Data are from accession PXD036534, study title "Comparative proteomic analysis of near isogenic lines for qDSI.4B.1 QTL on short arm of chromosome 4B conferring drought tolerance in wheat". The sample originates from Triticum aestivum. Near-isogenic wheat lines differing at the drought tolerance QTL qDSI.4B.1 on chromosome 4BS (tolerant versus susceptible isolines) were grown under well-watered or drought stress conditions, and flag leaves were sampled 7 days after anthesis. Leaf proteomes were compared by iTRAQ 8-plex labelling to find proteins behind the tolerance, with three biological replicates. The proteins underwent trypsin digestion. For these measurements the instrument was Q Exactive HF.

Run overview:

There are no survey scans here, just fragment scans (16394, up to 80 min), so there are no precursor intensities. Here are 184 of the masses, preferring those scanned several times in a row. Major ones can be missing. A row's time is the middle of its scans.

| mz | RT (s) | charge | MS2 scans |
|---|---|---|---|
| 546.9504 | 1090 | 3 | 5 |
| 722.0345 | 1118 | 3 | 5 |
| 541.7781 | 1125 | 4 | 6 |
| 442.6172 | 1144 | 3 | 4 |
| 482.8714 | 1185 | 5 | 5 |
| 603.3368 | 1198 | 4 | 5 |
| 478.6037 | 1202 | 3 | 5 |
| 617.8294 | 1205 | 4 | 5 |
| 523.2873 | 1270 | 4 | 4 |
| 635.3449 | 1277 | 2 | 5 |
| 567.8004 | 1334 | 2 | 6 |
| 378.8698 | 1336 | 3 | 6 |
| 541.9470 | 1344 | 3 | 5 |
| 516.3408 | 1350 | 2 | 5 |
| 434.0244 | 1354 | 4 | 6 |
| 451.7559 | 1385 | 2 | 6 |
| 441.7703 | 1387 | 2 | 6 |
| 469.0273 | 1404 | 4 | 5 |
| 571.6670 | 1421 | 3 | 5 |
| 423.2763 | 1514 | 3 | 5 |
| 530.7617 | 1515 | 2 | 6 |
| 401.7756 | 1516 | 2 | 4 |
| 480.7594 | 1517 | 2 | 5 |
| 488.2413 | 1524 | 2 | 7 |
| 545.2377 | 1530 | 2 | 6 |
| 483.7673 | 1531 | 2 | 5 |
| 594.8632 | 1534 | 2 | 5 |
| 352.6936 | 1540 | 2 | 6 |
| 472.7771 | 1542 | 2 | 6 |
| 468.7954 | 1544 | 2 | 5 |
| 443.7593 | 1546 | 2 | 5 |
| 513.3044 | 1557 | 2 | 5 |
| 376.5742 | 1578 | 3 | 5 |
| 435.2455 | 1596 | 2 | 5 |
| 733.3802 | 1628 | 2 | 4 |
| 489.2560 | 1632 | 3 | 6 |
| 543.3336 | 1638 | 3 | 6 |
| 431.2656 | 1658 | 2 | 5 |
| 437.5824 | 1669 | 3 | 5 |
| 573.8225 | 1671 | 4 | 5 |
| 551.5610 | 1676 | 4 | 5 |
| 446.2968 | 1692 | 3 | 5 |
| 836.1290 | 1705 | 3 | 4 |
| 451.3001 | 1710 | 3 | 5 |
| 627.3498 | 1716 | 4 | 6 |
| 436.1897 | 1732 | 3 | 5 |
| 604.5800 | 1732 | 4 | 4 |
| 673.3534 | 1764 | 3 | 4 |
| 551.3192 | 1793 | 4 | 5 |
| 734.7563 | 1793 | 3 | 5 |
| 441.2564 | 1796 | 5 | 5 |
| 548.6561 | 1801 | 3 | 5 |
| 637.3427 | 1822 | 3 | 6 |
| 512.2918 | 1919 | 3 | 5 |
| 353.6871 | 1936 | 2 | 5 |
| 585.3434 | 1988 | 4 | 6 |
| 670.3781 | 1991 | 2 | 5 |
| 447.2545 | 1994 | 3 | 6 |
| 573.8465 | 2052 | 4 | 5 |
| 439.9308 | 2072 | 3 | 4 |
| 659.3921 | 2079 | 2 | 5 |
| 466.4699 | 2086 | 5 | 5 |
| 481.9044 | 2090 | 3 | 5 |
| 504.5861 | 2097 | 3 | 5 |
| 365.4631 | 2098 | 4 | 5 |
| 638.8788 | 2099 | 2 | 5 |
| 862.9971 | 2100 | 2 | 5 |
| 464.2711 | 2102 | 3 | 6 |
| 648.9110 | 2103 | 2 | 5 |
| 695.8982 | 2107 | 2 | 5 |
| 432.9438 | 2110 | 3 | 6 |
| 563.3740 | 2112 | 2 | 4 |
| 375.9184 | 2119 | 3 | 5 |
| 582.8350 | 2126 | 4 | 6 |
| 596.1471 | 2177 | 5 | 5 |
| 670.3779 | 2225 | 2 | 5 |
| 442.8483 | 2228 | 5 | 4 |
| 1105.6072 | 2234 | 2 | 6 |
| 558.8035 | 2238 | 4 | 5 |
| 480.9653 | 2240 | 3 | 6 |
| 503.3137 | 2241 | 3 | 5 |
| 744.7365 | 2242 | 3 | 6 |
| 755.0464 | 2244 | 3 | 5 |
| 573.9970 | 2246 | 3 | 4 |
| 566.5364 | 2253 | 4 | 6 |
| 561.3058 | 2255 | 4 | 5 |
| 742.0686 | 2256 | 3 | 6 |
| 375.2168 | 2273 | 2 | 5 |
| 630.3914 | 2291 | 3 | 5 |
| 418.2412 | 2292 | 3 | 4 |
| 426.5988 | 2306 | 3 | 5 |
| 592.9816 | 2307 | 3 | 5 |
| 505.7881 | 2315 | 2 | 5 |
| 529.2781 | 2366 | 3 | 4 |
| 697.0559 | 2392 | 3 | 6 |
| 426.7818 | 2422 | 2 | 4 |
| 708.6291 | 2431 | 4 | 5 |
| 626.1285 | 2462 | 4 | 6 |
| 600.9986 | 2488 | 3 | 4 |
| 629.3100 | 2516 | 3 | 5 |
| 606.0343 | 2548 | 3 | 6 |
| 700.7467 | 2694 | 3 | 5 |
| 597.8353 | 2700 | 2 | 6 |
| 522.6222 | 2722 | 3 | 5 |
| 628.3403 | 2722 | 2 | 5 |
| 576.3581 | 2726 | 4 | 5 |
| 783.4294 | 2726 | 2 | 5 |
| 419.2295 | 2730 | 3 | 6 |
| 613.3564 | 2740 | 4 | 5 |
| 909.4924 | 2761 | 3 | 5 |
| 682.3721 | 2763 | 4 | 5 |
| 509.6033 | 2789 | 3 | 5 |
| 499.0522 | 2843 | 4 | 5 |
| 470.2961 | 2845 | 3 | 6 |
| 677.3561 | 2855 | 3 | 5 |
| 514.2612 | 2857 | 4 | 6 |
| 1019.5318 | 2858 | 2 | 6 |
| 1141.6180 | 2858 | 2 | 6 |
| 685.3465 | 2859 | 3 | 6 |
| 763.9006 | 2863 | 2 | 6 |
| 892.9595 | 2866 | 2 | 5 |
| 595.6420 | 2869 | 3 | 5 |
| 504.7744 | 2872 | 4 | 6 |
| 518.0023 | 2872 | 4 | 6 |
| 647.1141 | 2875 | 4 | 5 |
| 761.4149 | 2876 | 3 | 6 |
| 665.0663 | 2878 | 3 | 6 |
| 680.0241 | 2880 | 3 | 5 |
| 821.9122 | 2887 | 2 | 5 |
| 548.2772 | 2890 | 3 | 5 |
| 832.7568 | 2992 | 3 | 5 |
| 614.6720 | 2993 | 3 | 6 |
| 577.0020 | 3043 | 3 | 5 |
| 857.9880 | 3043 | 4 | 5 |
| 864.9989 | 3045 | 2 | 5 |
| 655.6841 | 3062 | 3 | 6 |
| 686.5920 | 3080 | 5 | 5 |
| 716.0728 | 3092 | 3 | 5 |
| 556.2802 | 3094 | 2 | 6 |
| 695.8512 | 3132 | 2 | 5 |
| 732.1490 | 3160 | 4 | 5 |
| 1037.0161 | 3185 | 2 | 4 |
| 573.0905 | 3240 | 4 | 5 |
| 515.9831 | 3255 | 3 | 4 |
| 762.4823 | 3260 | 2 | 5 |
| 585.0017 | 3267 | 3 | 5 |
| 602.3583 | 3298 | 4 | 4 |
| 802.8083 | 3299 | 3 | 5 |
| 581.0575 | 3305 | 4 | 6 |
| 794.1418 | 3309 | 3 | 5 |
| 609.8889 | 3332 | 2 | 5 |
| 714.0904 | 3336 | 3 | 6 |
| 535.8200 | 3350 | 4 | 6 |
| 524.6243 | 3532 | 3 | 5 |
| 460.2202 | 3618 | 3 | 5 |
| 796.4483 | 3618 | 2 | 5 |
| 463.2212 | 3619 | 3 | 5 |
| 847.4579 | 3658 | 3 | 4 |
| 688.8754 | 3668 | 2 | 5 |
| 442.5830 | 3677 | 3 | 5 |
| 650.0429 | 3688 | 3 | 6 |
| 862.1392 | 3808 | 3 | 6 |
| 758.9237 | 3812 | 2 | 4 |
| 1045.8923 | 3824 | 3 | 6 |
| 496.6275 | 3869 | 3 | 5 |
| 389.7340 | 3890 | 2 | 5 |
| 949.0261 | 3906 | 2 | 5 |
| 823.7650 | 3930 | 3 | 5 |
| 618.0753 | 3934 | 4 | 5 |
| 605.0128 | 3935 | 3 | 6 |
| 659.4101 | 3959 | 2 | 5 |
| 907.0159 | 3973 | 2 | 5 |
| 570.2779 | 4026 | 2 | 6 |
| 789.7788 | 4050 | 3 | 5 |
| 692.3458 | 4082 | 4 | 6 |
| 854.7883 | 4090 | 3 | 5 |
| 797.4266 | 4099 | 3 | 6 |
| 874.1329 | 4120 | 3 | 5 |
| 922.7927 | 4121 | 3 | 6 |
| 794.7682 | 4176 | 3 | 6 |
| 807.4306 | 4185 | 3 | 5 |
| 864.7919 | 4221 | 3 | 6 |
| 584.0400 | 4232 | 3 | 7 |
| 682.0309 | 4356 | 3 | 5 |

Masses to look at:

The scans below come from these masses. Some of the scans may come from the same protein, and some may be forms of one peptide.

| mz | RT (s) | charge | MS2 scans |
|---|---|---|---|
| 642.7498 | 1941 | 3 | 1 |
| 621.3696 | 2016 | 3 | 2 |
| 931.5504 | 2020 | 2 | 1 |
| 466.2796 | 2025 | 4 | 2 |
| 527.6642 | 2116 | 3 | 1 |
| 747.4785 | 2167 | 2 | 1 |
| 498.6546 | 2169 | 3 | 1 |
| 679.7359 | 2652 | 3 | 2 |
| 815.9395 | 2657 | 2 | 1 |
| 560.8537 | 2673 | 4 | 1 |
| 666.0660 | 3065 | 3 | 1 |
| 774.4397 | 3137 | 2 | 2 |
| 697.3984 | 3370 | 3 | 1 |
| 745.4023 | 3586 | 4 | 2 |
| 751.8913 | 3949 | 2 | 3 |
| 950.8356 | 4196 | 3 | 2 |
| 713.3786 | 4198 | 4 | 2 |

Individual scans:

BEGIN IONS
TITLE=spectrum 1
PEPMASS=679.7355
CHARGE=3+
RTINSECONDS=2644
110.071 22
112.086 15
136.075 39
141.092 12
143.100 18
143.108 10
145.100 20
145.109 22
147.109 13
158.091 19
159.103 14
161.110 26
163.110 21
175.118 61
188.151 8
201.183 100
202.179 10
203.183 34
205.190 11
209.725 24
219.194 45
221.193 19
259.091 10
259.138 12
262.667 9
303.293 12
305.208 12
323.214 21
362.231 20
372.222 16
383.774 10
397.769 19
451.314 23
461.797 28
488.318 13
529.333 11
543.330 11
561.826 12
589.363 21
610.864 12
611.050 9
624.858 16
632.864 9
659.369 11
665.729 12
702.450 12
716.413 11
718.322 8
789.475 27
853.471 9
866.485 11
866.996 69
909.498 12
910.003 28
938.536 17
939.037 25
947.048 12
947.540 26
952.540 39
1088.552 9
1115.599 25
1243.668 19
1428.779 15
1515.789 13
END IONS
Assignment: (itraq8)-GK(itraq8)QYYSITVLTR
P(correct): 99%
From: Oxygen-evolving enhancer protein 2, chloroplastic (PSBP, Q00434)
Peak assignments: imm R-NH3 (112.086); imm Y (136.075); y1-NH3 (158.091); y1 (175.118); y2-NH3 (259.138); b1 (362.231); y3-NH3 (372.222); b2^2 (397.769); b3^2 (461.797); y4 (488.318); b4^2 (543.330); y5 (589.363); b5^2 (624.858); b6-H2O^2 (659.369); y6 (702.450); b7-NH3^2 (716.413); y7 (789.475); y8 (952.540); y9 (1115.599); y10 (1243.668)

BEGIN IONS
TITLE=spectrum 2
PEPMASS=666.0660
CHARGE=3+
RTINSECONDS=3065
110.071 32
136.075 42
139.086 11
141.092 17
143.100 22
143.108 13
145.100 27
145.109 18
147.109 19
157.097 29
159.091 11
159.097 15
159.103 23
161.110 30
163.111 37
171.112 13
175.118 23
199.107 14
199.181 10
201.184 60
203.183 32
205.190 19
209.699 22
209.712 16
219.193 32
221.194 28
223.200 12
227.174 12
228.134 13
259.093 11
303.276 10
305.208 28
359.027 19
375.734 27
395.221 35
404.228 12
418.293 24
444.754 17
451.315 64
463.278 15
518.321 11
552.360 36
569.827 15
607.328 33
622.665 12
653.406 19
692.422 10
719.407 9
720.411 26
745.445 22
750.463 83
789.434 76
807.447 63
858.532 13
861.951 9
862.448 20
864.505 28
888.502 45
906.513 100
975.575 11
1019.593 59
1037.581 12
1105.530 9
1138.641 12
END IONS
Assignment: (itraq8)-TSNLSVIINPTTK(itraq8)
P(correct): 99%
From: Oxygen-evolving enhancer protein 2, chloroplastic (PSBP, Q00434)
Peak assignments: y4^2 (375.734); y1 (451.315); y2 (552.360); b3 (607.328); y3 (653.406); a4 (692.422); b4 (720.411); y4 (750.463); b5-H2O (789.434); b5 (807.447); y5 (864.505); b6-H2O (888.502); b6 (906.513); b7 (1019.593)

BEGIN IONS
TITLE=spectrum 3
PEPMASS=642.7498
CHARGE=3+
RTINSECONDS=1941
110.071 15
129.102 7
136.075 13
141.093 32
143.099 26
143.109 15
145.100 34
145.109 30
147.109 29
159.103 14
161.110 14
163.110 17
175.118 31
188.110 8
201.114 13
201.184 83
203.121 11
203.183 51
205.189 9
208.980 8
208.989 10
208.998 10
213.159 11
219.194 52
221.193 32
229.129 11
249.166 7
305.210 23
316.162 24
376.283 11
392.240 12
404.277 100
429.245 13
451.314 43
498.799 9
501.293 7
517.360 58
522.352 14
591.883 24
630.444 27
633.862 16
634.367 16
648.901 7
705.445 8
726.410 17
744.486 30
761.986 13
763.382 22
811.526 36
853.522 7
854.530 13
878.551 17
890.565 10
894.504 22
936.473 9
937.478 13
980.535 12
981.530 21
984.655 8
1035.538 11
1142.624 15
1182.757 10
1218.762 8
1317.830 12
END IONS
Assignment: (itraq8)-VIINPTTK(itraq8)K(itraq8)
P(correct): 90%
From: Oxygen-evolving enhancer protein 2, chloroplastic (PSBP, Q00434)
Peak assignments: whole tag (305.210); a1 (376.283); b1 (404.277); y1 (451.314); b2 (517.360); y5^2 (591.883); b3 (630.444); y6^2 (648.901); y7^2 (705.445); b4 (744.486); y8^2 (761.986); y3 (984.655); y5 (1182.757)

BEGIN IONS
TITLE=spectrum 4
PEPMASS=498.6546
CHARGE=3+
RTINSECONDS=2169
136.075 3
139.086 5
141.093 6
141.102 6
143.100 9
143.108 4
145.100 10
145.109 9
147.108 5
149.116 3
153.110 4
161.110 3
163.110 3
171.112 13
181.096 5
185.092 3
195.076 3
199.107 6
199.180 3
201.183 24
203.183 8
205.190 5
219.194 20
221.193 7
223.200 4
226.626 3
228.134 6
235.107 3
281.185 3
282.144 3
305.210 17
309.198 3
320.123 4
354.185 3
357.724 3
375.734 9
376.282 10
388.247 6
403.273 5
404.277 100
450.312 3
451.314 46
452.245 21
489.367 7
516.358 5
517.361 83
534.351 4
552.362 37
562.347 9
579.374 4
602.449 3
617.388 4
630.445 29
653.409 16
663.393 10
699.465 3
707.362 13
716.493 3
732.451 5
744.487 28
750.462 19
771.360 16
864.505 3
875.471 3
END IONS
Relative to scan 3, the neutral mass is about 432.29 Da lighter. Recurring here: scan 3's b1, b2, b3, b4 and y1. Shifted by that mass, divided by the ion's charge: scan 3's y3 to 552.362 (y2 here), y5 to 750.462 (y4 here), y5^2 to 375.734 (y4^2 here).
Assignment: (itraq8)-VIINPTTK(itraq8)
P(correct): 99%
From: Oxygen-evolving enhancer protein 2, chloroplastic (PSBP, Q00434)
Peak assignments: internal PT-CO (171.112); internal PT-H2O (181.096); internal PT (199.107); internal IN (228.134); whole tag (305.210); y4^2 (375.734); a1 (376.282); b1 (404.277); y1 (451.314); a2 (489.367); b2 (517.361); y2-H2O (534.351); y2 (552.362); a3 (602.449); b3 (630.445); y3 (653.409); a4 (716.493); y4-H2O (732.451); b4 (744.487); y4 (750.462); y5 (864.505)

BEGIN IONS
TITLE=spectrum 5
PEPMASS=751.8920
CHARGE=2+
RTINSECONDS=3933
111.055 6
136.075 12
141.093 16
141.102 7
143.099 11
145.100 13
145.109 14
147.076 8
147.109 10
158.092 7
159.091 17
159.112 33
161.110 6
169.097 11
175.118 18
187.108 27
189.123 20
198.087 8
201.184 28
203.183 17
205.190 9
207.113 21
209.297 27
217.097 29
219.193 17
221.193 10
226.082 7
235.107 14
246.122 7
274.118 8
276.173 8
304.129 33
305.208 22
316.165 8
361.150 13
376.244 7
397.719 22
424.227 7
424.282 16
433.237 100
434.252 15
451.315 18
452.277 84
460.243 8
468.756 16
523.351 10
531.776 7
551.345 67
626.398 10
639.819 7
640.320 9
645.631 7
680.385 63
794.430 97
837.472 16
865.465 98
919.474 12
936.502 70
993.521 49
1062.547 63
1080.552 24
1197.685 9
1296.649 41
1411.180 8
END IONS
Assignment: (itraq8)-FVENAAGSFSVA
P(correct): 99%
From: Oxygen-evolving enhancer protein 2, chloroplastic (PSBP, Q00434)
Peak assignments: internal SV-CO (159.112); internal SV-H2O (169.097); internal SV (187.108); y2 (189.123); internal SF-CO (207.113); internal SF-H2O (217.097); internal SF (235.107); whole tag (305.208); a1 (424.282); b1 (452.277); a2 (523.351); b2 (551.345); b3 (680.385); b4 (794.430); a5 (837.472); b5 (865.465); b6-NH3 (919.474); b6 (936.502); b7 (993.521); b8-H2O (1062.547); b8 (1080.552); b10-H2O (1296.649)

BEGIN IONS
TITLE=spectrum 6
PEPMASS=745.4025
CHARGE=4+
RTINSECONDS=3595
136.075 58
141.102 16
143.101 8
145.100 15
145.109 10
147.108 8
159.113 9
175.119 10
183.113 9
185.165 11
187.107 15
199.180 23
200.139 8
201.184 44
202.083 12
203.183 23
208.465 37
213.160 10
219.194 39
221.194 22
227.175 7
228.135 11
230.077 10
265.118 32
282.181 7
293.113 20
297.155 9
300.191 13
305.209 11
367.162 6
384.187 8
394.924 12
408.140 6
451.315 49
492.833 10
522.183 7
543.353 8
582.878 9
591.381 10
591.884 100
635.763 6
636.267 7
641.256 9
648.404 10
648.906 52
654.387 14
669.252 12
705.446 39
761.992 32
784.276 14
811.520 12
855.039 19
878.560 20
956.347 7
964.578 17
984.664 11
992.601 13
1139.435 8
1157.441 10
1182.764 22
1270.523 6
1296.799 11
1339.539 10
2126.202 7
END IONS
Compared with scan 3, this peptide measures about 1052.35 Da heavier. Shared peaks include that scan's y1, y3, y5, y5^2, y6^2, y7^2 and y8^2.
Assignment: YEDNFDATSNLSVIINPTTK(itraq8)K(itraq8)
P(correct): 99%
From: Oxygen-evolving enhancer protein 2, chloroplastic (PSBP, Q00434)
Peak assignments: imm Y (136.075); internal SV-CO (159.113); internal VI-CO (185.165); internal SV (187.107); internal II-CO (199.180); internal NL-CO (200.139); internal SN (202.083); internal VI (213.160); internal II (227.175); internal NL (228.135); internal DN (230.077); a2 (265.118); internal LSV-H2O (282.181); b2 (293.113); internal LSV (300.191); whole tag (305.209); y5^3 (394.924); b3 (408.140); y1 (451.315); y3^2 (492.833); b4 (522.183); y4^2 (543.353); y5-H2O^2 (582.878); y5^2 (591.884); a5 (641.256); y6^2 (648.906); b5 (669.252); y7^2 (705.446); y8^2 (761.992); b6 (784.276); y9^2 (811.520); y10^2 (855.039); b8 (956.347); y3 (984.664); b10-H2O (1139.435); b10 (1157.441); y5 (1182.764); b11 (1270.523); y6 (1296.799); b12-H2O (1339.539)

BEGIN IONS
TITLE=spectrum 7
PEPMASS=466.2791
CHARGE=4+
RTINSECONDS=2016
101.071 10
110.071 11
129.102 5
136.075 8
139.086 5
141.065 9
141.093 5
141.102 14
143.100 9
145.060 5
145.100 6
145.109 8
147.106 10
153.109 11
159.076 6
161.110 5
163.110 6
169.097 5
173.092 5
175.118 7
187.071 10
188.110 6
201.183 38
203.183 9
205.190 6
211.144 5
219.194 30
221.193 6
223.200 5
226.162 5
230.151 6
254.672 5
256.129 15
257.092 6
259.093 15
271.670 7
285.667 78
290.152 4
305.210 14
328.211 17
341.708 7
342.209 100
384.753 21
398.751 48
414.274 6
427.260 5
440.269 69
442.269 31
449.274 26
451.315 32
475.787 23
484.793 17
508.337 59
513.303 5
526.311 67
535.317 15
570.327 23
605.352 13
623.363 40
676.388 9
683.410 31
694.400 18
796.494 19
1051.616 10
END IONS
Assignment: (itraq8)-HQLITATVADGK(itraq8)
P(correct): 99%
From: Oxygen-evolving enhancer protein 2, chloroplastic (PSBP, Q00434)
Peak assignments: imm Q (101.071); imm H (110.071); internal AD-CO (159.076); internal TA (173.092); internal AD (187.071); y1^2 (226.162); y2^2 (254.672); b2^2 (285.667); whole tag (305.210); b3^2 (342.209); b4^2 (398.751); a1 (414.274); b5-H2O^2 (440.269); b1 (442.269); b5^2 (449.274); y1 (451.315); b6-H2O^2 (475.787); b6^2 (484.793); y2 (508.337); b7-H2O^2 (526.311); b7^2 (535.317); b2 (570.327); y3-H2O (605.352); y3 (623.363); y4-H2O (676.388); b3 (683.410); y4 (694.400); b4 (796.494); b7-H2O (1051.616)

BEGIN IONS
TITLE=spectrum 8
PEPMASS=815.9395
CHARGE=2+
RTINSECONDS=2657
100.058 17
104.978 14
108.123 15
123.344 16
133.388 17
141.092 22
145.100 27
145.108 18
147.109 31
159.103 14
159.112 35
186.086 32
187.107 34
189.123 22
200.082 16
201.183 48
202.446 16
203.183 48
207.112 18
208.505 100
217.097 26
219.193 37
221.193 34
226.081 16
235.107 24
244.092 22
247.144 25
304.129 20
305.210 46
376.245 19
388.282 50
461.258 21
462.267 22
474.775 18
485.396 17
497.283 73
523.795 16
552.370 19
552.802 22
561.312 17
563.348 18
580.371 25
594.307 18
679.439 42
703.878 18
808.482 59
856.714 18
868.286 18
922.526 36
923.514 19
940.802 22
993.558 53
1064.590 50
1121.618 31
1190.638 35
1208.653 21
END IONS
Relative to scan 5, this peptide measures about 128.09 Da heavier. The peaks in common include scan 5's y2. Moved by the same mass: scan 5's b1 to 580.371 (b2 here), b2 to 679.439 (b3 here), b3 to 808.482 (b4 here), b4 to 922.526 (b5 here), b5 to 993.558 (b6 here).
Assignment: K(itraq8)FVENAAGSFSVA
P(correct): 95%
From: Oxygen-evolving enhancer protein 2, chloroplastic (PSBP, Q00434)
Peak assignments: y2 (189.123); whole tag (305.210); b6^2 (497.283); b7-H2O^2 (523.795); b8-NH3^2 (552.802); b8^2 (561.312); b2-NH3 (563.348); b2 (580.371); b3 (679.439); b4 (808.482); b5 (922.526); b6 (993.558); b7 (1064.590); b8 (1121.618); b9-H2O (1190.638); b9 (1208.653)

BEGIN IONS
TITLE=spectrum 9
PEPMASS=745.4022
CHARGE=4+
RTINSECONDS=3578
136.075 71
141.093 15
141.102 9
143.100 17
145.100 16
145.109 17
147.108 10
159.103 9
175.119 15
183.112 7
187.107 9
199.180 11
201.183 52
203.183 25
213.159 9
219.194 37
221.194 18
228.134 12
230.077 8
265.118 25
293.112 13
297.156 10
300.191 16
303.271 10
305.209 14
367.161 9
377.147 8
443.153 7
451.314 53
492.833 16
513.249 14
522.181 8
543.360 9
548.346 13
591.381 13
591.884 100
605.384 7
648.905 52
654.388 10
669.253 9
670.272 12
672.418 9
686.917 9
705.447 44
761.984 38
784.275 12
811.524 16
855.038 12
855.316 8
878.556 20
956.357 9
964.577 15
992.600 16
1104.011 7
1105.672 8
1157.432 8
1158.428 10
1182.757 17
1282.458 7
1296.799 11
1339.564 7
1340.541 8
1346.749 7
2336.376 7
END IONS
Same precursor as scan 6 and at about the same time. Recurring here: that scan's y5, y5^2, y6, y6^2, y7^2, y8^2, y9^2 and y10^2.
Assignment: YEDNFDATSNLSVIINPTTK(itraq8)K(itraq8)
P(correct): 99%
From: Oxygen-evolving enhancer protein 2, chloroplastic (PSBP, Q00434)
Peak assignments: imm Y (136.075); internal SV (187.107); internal VI (213.159); internal NL (228.134); internal DN (230.077); a2 (265.118); b2 (293.112); internal LSV (300.191); whole tag (305.209); y1 (451.314); y3^2 (492.833); b4 (522.181); y4^2 (543.360); y5^2 (591.884); y6^2 (648.905); b5 (669.253); y7^2 (705.447); y8^2 (761.984); b6 (784.275); y9^2 (811.524); y10^2 (855.038); b7 (855.316); b8 (956.357); b10 (1157.432); b10+i (1158.428); y5 (1182.757); y6 (1296.799)

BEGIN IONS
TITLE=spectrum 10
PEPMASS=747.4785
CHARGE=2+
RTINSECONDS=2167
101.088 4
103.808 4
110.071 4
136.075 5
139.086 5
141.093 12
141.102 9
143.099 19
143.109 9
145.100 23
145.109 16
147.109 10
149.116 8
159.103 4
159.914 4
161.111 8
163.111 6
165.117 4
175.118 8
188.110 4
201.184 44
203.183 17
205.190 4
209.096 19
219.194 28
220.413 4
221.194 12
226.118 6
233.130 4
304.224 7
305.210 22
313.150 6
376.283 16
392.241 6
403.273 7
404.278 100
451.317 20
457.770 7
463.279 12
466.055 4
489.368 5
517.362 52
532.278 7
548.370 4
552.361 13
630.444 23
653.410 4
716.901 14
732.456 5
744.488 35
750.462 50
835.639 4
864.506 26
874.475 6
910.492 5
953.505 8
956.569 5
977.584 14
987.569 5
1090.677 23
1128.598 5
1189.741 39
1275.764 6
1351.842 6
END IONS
The same neutral mass as scan 4, at another charge and at about the same time. Shared peaks include scan 4's b2, b3, b4, y1, y2, y3, y4 and y5.
Assignment: (itraq8)-VIINPTTK(itraq8)
P(correct): 99%
From: Oxygen-evolving enhancer protein 2, chloroplastic (PSBP, Q00434)
Peak assignments: whole tag (305.210); internal NPT (313.150); a1 (376.283); b1 (404.278); y1 (451.317); a2 (489.368); b2 (517.362); y2 (552.361); b3 (630.444); y3 (653.410); y4-H2O (732.456); b4 (744.488); y4 (750.462); y5 (864.506); y6 (977.584); y7 (1090.677)

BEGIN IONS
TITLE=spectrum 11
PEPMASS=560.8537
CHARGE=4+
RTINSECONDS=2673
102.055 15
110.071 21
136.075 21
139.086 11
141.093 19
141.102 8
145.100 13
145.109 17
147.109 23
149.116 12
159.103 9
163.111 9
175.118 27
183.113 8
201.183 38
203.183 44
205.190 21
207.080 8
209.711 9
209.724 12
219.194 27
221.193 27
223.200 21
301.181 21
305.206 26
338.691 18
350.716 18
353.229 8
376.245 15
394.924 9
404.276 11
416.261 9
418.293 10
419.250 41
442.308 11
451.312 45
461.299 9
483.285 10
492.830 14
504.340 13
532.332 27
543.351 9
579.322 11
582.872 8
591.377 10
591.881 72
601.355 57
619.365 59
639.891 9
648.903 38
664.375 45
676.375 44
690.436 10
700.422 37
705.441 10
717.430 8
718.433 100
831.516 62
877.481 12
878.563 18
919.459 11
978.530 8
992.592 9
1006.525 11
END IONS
Compared with scan 3, the neutral mass is about 314.16 Da heavier. Shared peaks include that scan's y1, y5^2, y6^2 and y7^2. Shifted by that mass: scan 3's b1 to 718.433 (b4 here), b2 to 831.516 (b5 here).
Assignment: (itraq8)-NLSVIINPTTK(itraq8)K(itraq8)
P(correct): 90%
From: Oxygen-evolving enhancer protein 2, chloroplastic (PSBP, Q00434)
Peak assignments: y5^3 (394.924); b1 (419.250); y2^2 (442.308); y1 (451.312); y3^2 (492.830); a2 (504.340); b2 (532.332); y4^2 (543.351); y5-H2O^2 (582.872); a3 (591.377); y5^2 (591.881); b3-H2O (601.355); b3 (619.365); y6-H2O^2 (639.891); y6^2 (648.903); a4 (690.436); b4-H2O (700.422); y7^2 (705.441); b4 (718.433); b5 (831.516)

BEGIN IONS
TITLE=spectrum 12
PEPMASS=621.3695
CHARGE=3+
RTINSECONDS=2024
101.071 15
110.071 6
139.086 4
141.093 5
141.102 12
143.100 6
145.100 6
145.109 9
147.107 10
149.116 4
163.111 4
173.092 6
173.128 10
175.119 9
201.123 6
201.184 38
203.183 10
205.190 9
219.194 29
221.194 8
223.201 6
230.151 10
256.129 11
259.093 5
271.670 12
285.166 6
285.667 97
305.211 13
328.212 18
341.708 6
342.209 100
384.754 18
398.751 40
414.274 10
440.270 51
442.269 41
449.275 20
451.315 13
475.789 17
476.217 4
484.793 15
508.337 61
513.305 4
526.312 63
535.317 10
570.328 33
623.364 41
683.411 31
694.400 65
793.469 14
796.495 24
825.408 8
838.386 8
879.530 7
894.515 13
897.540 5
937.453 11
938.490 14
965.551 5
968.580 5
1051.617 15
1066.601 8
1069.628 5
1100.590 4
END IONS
Same neutral mass as scan 7, in a different charge state and at about the same time. Shared peaks include scan 7's b4^2, b5^2, b6^2, b7^2, y1, y2, y3 and y4.
Assignment: (itraq8)-HQLITATVADGK(itraq8)
P(correct): 99%
From: Oxygen-evolving enhancer protein 2, chloroplastic (PSBP, Q00434)
Peak assignments: imm Q (101.071); imm H (110.071); internal TA (173.092); internal TV-CO (173.128); internal TV (201.123); b2^2 (285.667); whole tag (305.211); b3^2 (342.209); b4^2 (398.751); a1 (414.274); b5-H2O^2 (440.270); b1 (442.269); b5^2 (449.275); y1 (451.315); b6-H2O^2 (475.789); b6^2 (484.793); y2 (508.337); b7-H2O^2 (526.312); b7^2 (535.317); b2 (570.328); y3 (623.364); b3 (683.411); y4 (694.400); y5 (793.469); b4 (796.495); b5-H2O (879.530); y6 (894.515); b5 (897.540); y7 (965.551); b6 (968.580); b7-H2O (1051.617); y8 (1066.601); b7 (1069.628)

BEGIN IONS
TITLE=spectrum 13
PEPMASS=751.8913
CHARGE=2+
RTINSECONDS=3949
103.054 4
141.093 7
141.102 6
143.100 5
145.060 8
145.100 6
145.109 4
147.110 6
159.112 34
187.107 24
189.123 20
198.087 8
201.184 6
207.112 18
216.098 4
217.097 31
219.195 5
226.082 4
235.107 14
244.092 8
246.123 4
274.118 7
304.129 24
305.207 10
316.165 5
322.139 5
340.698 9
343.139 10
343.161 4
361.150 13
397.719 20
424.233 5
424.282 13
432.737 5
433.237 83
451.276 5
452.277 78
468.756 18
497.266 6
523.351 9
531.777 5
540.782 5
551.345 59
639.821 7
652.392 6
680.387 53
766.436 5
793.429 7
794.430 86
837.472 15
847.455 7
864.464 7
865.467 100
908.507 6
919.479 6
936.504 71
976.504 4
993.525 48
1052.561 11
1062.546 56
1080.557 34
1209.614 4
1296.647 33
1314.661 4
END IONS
Same precursor as scan 5 and at about the same time. Shared peaks include scan 5's b2, b3, b4, b5, b6, b7, b8 and y2.
Assignment: (itraq8)-FVENAAGSFSVA
P(correct): 99%
From: Oxygen-evolving enhancer protein 2, chloroplastic (PSBP, Q00434)
Peak assignments: internal GS (145.060); internal SV-CO (159.112); internal SV (187.107); y2 (189.123); internal AGS-H2O (198.087); internal SF-CO (207.112); internal AGS (216.098); internal SF-H2O (217.097); internal EN-H2O (226.082); internal SF (235.107); internal EN (244.092); internal SFS-H2O (304.129); internal SFS (322.139); internal VEN (343.161); a1 (424.282); b1 (452.277); a2 (523.351); b2 (551.345); a3 (652.392); b3 (680.387); a4 (766.436); b4 (794.430); a5 (837.472); b5-H2O (847.455); b5 (865.467); a6 (908.507); b6-NH3 (919.479); b6 (936.504); b7-NH3 (976.504); b7 (993.525); a8 (1052.561); b8-H2O (1062.546); b8 (1080.557); b9-H2O (1209.614); b10-H2O (1296.647); b10 (1314.661)

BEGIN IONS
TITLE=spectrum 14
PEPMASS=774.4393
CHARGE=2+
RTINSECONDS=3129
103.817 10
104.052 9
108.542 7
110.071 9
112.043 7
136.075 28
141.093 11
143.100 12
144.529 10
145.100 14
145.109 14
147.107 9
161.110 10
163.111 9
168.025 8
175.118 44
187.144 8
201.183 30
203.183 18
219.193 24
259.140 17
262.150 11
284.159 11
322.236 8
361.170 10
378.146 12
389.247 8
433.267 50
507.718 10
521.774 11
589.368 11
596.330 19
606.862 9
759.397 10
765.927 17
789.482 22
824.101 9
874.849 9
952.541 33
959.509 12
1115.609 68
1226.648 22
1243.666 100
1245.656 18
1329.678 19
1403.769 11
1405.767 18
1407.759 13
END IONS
Compared with scan 1, the neutral mass is about 489.32 Da lighter. Recurring here: that scan's y1, y5, y7, y8 and y9.
Assignment: (itraq8)-QYYSITVLTR
P(correct): 99%
From: Oxygen-evolving enhancer protein 2, chloroplastic (PSBP, Q00434)
Peak assignments: imm Y (136.075); y1 (175.118); y2-NH3 (259.140); y3 (389.247); b1 (433.267); y5 (589.368); b2 (596.330); b3 (759.397); precursor-NH3^2 (765.927); y7 (789.482); y8 (952.541); b5 (959.509); y9 (1115.609)

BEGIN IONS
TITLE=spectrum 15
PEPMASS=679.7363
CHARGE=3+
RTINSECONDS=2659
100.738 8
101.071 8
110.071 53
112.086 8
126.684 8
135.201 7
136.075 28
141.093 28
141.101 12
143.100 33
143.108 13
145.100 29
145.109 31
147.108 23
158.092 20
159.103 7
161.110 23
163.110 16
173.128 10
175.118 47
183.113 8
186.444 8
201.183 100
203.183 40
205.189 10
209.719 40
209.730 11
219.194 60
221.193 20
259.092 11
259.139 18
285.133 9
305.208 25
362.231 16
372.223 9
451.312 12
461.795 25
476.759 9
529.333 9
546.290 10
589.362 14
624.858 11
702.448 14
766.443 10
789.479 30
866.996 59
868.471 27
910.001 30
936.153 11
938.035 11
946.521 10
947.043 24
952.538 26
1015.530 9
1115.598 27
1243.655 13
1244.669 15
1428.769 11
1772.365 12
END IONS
The same precursor as scan 1 and at about the same time. Shared peaks include that scan's b5^2, y1, y5, y6, y7, y8, y9 and y10.
Assignment: (itraq8)-GK(itraq8)QYYSITVLTR
P(correct): 99%
From: Oxygen-evolving enhancer protein 2, chloroplastic (PSBP, Q00434)
Peak assignments: imm Q (101.071); imm R-NH3 (112.086); imm Y (136.075); y1-NH3 (158.092); y1 (175.118); y2-NH3 (259.139); whole tag (305.208); b1 (362.231); y3-NH3 (372.223); b3^2 (461.795); y5 (589.362); b5^2 (624.858); y6 (702.448); y7 (789.479); y8 (952.538); y9 (1115.598); y10 (1243.655); y10+i (1244.669)

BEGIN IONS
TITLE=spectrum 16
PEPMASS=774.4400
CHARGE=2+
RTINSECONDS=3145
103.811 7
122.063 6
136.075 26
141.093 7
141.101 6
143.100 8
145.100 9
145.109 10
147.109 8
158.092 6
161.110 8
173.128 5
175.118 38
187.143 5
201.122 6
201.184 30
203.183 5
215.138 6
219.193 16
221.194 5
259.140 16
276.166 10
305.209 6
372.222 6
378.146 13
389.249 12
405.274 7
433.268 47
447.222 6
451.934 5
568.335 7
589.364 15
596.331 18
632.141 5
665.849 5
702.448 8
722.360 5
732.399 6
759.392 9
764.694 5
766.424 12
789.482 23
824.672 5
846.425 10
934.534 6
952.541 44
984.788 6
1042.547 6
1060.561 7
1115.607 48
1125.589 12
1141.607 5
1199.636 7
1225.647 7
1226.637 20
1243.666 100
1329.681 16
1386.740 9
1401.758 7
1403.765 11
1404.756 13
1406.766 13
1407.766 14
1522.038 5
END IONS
The same precursor as scan 14 and at about the same time. Shared peaks include scan 14's b2, b3, y1, y3, y5, y7, y8 and y9.
Assignment: (itraq8)-QYYSITVLTR
P(correct): 99%
From: Oxygen-evolving enhancer protein 2, chloroplastic (PSBP, Q00434)
Peak assignments: imm Y (136.075); y1-NH3 (158.092); internal SI-CO (173.128); y1 (175.118); internal IT-CO (187.143); internal SI (201.122); internal IT (215.138); y2-NH3 (259.140); y2 (276.166); whole tag (305.209); y3-NH3 (372.222); y3 (389.249); a1 (405.274); b1 (433.268); a2 (568.335); y5 (589.364); b2 (596.331); y6 (702.448); b3 (759.392); y7 (789.482); b4 (846.425); y8-H2O (934.534); y8 (952.541); b6-H2O (1042.547); b6 (1060.561); y9 (1115.607); b7-H2O (1141.607)

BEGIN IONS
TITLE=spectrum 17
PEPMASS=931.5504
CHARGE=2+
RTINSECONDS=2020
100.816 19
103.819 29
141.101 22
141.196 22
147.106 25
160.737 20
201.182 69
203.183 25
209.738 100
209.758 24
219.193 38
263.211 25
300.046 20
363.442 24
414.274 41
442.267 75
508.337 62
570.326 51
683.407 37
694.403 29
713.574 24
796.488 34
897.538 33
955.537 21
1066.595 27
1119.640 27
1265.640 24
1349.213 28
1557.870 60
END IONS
The same neutral mass as scan 12, in a different charge state and at about the same time. The peaks in common include scan 12's b1, b2, b3, b4, b5, y2, y4 and y8.
Assignment: (itraq8)-HQLITATVADGK(itraq8)
P(correct): 99%
From: Oxygen-evolving enhancer protein 2, chloroplastic (PSBP, Q00434)
Peak assignments: a1 (414.274); b1 (442.267); y2 (508.337); b2 (570.326); b3 (683.407); y4 (694.403); b4 (796.488); b5 (897.538); y8 (1066.595)

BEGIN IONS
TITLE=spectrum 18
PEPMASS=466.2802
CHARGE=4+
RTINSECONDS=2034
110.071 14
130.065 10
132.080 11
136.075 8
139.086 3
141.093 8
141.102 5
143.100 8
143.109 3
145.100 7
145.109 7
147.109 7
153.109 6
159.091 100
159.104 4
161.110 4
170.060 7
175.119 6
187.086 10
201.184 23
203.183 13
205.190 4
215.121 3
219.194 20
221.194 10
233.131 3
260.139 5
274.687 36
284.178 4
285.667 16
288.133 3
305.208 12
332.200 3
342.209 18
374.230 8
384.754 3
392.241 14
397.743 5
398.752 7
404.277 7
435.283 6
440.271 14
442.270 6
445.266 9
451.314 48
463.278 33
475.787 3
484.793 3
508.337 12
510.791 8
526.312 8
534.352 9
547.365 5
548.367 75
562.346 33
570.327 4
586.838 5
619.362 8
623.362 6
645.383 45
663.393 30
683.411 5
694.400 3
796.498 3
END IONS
Same precursor as scan 7 and at about the same time. Recurring here: scan 7's b3^2, b4, b4^2, b6^2, y1, y2, y3 and y4.
Assignment: (itraq8)-HQLITATVADGK(itraq8)
P(correct): 99%
From: Oxygen-evolving enhancer protein 2, chloroplastic (PSBP, Q00434)
Peak assignments: imm H (110.071); b2^2 (285.667); b3^2 (342.209); b4^2 (398.752); b5-H2O^2 (440.271); b1 (442.270); y1 (451.314); b6-H2O^2 (475.787); b6^2 (484.793); y2 (508.337); b7-H2O^2 (526.312); b2 (570.327); y3 (623.362); b3 (683.411); y4 (694.400); b4 (796.498)

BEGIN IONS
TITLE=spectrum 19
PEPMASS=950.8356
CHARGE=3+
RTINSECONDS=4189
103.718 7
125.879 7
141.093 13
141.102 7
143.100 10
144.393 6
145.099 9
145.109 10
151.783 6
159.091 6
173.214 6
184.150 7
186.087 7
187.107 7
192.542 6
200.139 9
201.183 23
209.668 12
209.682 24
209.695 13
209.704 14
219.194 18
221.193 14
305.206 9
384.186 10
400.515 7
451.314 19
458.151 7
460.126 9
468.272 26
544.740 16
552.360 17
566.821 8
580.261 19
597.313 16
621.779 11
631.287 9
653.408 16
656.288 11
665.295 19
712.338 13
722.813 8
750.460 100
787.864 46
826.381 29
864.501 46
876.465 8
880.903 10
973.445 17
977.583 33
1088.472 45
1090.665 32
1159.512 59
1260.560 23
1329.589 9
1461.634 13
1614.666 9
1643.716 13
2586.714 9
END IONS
Compared with scan 2, the neutral mass is about 854.31 Da heavier. Recurring here: scan 2's y1, y2, y3, y4 and y5. Shifted by that mass: that scan's b3 to 1461.634 (b10 here).
Assignment: (itraq8)-YEDNFDATSNLSVIINPTTK(itraq8)
P(correct): 99%
From: Oxygen-evolving enhancer protein 2, chloroplastic (PSBP, Q00434)
Peak assignments: internal SV (187.107); y1 (451.314); b1 (468.272); y2 (552.360); b2 (597.313); y3 (653.408); b3 (712.338); y4 (750.460); b4 (826.381); y5 (864.501); b5 (973.445); y6 (977.583); b6 (1088.472); y7 (1090.665); b7 (1159.512); b8 (1260.560); b9-H2O (1329.589); b10 (1461.634)

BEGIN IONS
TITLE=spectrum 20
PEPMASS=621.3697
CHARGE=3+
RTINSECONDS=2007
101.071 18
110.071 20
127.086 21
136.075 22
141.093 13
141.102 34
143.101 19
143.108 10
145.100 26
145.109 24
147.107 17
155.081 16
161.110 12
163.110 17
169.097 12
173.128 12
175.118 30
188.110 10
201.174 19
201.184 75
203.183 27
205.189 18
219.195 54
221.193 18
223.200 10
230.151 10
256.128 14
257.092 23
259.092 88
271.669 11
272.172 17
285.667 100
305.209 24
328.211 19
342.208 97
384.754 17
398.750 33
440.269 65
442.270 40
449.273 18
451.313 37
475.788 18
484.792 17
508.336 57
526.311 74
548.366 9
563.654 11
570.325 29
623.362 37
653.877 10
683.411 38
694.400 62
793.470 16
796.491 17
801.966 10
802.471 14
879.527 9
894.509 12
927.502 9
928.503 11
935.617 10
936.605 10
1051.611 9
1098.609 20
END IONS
Same neutral mass as scan 7, in a different charge state and at about the same time. Shared peaks include that scan's b4, b4^2, b5^2, b6^2, y1, y2, y3 and y4.
Assignment: (itraq8)-HQLITATVADGK(itraq8)
P(correct): 99%
From: Oxygen-evolving enhancer protein 2, chloroplastic (PSBP, Q00434)
Peak assignments: imm Q (101.071); imm H (110.071); b2^2 (285.667); whole tag (305.209); b3^2 (342.208); b4^2 (398.750); b5-H2O^2 (440.269); b1 (442.270); b5^2 (449.273); y1 (451.313); b6-H2O^2 (475.788); b6^2 (484.792); y2 (508.336); b7-H2O^2 (526.311); b2 (570.325); y3 (623.362); b3 (683.411); y4 (694.400); y5 (793.470); b4 (796.491); b5-H2O (879.527); y6 (894.509); b7-H2O (1051.611)

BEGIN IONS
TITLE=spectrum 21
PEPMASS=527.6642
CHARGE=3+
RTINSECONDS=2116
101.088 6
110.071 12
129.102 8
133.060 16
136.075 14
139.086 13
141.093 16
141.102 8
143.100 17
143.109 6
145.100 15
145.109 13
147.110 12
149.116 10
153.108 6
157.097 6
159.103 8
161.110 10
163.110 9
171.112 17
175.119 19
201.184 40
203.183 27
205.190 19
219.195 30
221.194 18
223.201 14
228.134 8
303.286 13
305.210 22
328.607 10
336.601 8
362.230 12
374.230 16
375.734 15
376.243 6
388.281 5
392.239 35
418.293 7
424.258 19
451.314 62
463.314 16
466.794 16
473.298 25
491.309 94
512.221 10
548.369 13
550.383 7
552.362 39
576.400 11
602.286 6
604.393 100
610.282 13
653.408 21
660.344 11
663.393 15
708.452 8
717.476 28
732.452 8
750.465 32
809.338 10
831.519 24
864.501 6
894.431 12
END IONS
Compared with scan 10, this peptide measures about 87.03 Da heavier. The peaks in common include scan 10's y1, y2, y3, y4 and y5. Moved by the same mass: scan 10's b1 to 491.309 (b2 here), b2 to 604.393 (b3 here), b3 to 717.476 (b4 here), b4 to 831.519 (b5 here).
Assignment: (itraq8)-SVIINPTTK(itraq8)
P(correct): 99%
From: Oxygen-evolving enhancer protein 2, chloroplastic (PSBP, Q00434)
Peak assignments: internal IN (228.134); whole tag (305.210); y4^2 (375.734); b1 (392.239); y1 (451.314); a2 (463.314); b2-H2O (473.298); b2 (491.309); y2 (552.362); a3 (576.400); b3 (604.393); y3 (653.408); b4 (717.476); y4-H2O (732.452); y4 (750.465); b5 (831.519); y5 (864.501)

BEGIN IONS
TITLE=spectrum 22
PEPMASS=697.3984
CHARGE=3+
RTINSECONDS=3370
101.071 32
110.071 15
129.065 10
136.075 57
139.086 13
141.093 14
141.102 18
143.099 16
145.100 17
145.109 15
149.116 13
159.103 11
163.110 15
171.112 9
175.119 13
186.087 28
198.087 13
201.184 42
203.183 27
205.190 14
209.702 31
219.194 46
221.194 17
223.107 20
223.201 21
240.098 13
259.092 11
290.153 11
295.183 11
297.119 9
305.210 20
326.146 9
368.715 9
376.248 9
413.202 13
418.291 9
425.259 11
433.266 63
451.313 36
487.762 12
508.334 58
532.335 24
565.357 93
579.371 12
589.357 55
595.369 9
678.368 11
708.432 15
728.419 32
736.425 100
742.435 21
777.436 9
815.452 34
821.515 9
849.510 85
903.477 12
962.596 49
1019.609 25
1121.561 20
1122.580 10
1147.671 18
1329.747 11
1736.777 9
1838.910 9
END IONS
Assignment: (itraq8)-QVGFLLGQQSYGGK(itraq8)
P(correct): 99%
From: Oxygen-evolving enhancer protein 2, chloroplastic (PSBP, Q00434)
Peak assignments: imm Q (101.071); imm Y (136.075); internal LG (171.112); internal GQ (186.087); whole tag (305.210); b1 (433.266); y1 (451.313); y2 (508.334); b2 (532.335); y3 (565.357); b3 (589.357); a4 (708.432); y4 (728.419); b4 (736.425); y5 (815.452); a5 (821.515); b5 (849.510); b6 (962.596); b7 (1019.609); b8 (1147.671)

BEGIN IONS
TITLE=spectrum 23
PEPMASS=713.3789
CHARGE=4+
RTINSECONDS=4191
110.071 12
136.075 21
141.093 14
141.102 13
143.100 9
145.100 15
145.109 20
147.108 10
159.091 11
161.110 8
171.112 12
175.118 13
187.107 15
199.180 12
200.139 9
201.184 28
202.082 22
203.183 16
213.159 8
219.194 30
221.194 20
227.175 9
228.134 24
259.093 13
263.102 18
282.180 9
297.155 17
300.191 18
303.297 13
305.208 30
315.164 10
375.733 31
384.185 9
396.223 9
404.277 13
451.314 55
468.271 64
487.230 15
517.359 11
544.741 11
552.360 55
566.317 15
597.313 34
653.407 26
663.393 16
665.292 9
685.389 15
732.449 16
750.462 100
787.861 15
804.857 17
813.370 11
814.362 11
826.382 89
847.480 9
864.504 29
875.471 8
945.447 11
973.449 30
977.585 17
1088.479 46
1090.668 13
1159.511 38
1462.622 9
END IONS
The same neutral mass as scan 19, at another charge and at about the same time. Shared peaks include that scan's b7, y1, y2, y3, y4, y5, y6 and y7.
Assignment: (itraq8)-YEDNFDATSNLSVIINPTTK(itraq8)
P(correct): 99%
From: Oxygen-evolving enhancer protein 2, chloroplastic (PSBP, Q00434)
Peak assignments: imm Y (136.075); internal SV (187.107); internal II-CO (199.180); internal NL-CO (200.139); internal SN (202.082); internal VI (213.159); internal II (227.175); internal NL (228.134); internal FD (263.102); internal LSV-H2O (282.180); internal SNL-H2O (297.155); internal LSV (300.191); whole tag (305.208); internal SNL (315.164); y4^2 (375.733); y1 (451.314); b1 (468.271); y2 (552.360); b2 (597.313); y3 (653.407); y4-H2O (732.449); y4 (750.462); b4 (826.382); y5-NH3 (847.480); y5 (864.504); b5 (973.449); y6 (977.585); b6 (1088.479); y7 (1090.668); b7 (1159.511)

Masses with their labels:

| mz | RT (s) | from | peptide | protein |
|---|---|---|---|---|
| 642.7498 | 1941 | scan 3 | (itraq8)-VIINPTTK(itraq8)K(itraq8) | PSBP |
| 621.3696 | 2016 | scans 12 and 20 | (itraq8)-HQLITATVADGK(itraq8) | PSBP |
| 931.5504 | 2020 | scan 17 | (itraq8)-HQLITATVADGK(itraq8) | PSBP |
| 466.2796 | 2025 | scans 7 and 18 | (itraq8)-HQLITATVADGK(itraq8) | PSBP |
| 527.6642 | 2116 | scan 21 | (itraq8)-SVIINPTTK(itraq8) | PSBP |
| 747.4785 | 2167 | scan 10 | (itraq8)-VIINPTTK(itraq8) | PSBP |
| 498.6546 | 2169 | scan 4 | (itraq8)-VIINPTTK(itraq8) | PSBP |
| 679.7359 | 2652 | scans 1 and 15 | (itraq8)-GK(itraq8)QYYSITVLTR | PSBP |
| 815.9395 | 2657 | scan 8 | K(itraq8)FVENAAGSFSVA | PSBP |
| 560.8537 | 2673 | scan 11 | (itraq8)-NLSVIINPTTK(itraq8)K(itraq8) | PSBP |
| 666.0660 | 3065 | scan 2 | (itraq8)-TSNLSVIINPTTK(itraq8) | PSBP |
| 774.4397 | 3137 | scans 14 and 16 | (itraq8)-QYYSITVLTR | PSBP |
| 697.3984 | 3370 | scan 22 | (itraq8)-QVGFLLGQQSYGGK(itraq8) | PSBP |
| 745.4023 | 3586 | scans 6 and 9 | YEDNFDATSNLSVIINPTTK(itraq8)K(itraq8) | PSBP |
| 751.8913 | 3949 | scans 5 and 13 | (itraq8)-FVENAAGSFSVA | PSBP |
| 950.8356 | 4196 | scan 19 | (itraq8)-YEDNFDATSNLSVIINPTTK(itraq8) | PSBP |
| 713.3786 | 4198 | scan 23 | (itraq8)-YEDNFDATSNLSVIINPTTK(itraq8) | PSBP |

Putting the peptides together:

- Scans 1, 2, 3, 4, 5, 6, 7, 8, 9, 10, 11, 12, 13, 14, 15, 16, 17, 18, 19, 20, 21, 22 and 23: 13 peptides of Oxygen-evolving enhancer protein 2, chloroplastic (PSBP, Q00434). These scans cover residues 122-142, 156-169, 196-207, 217-228 and 246-258 of its 258 residues.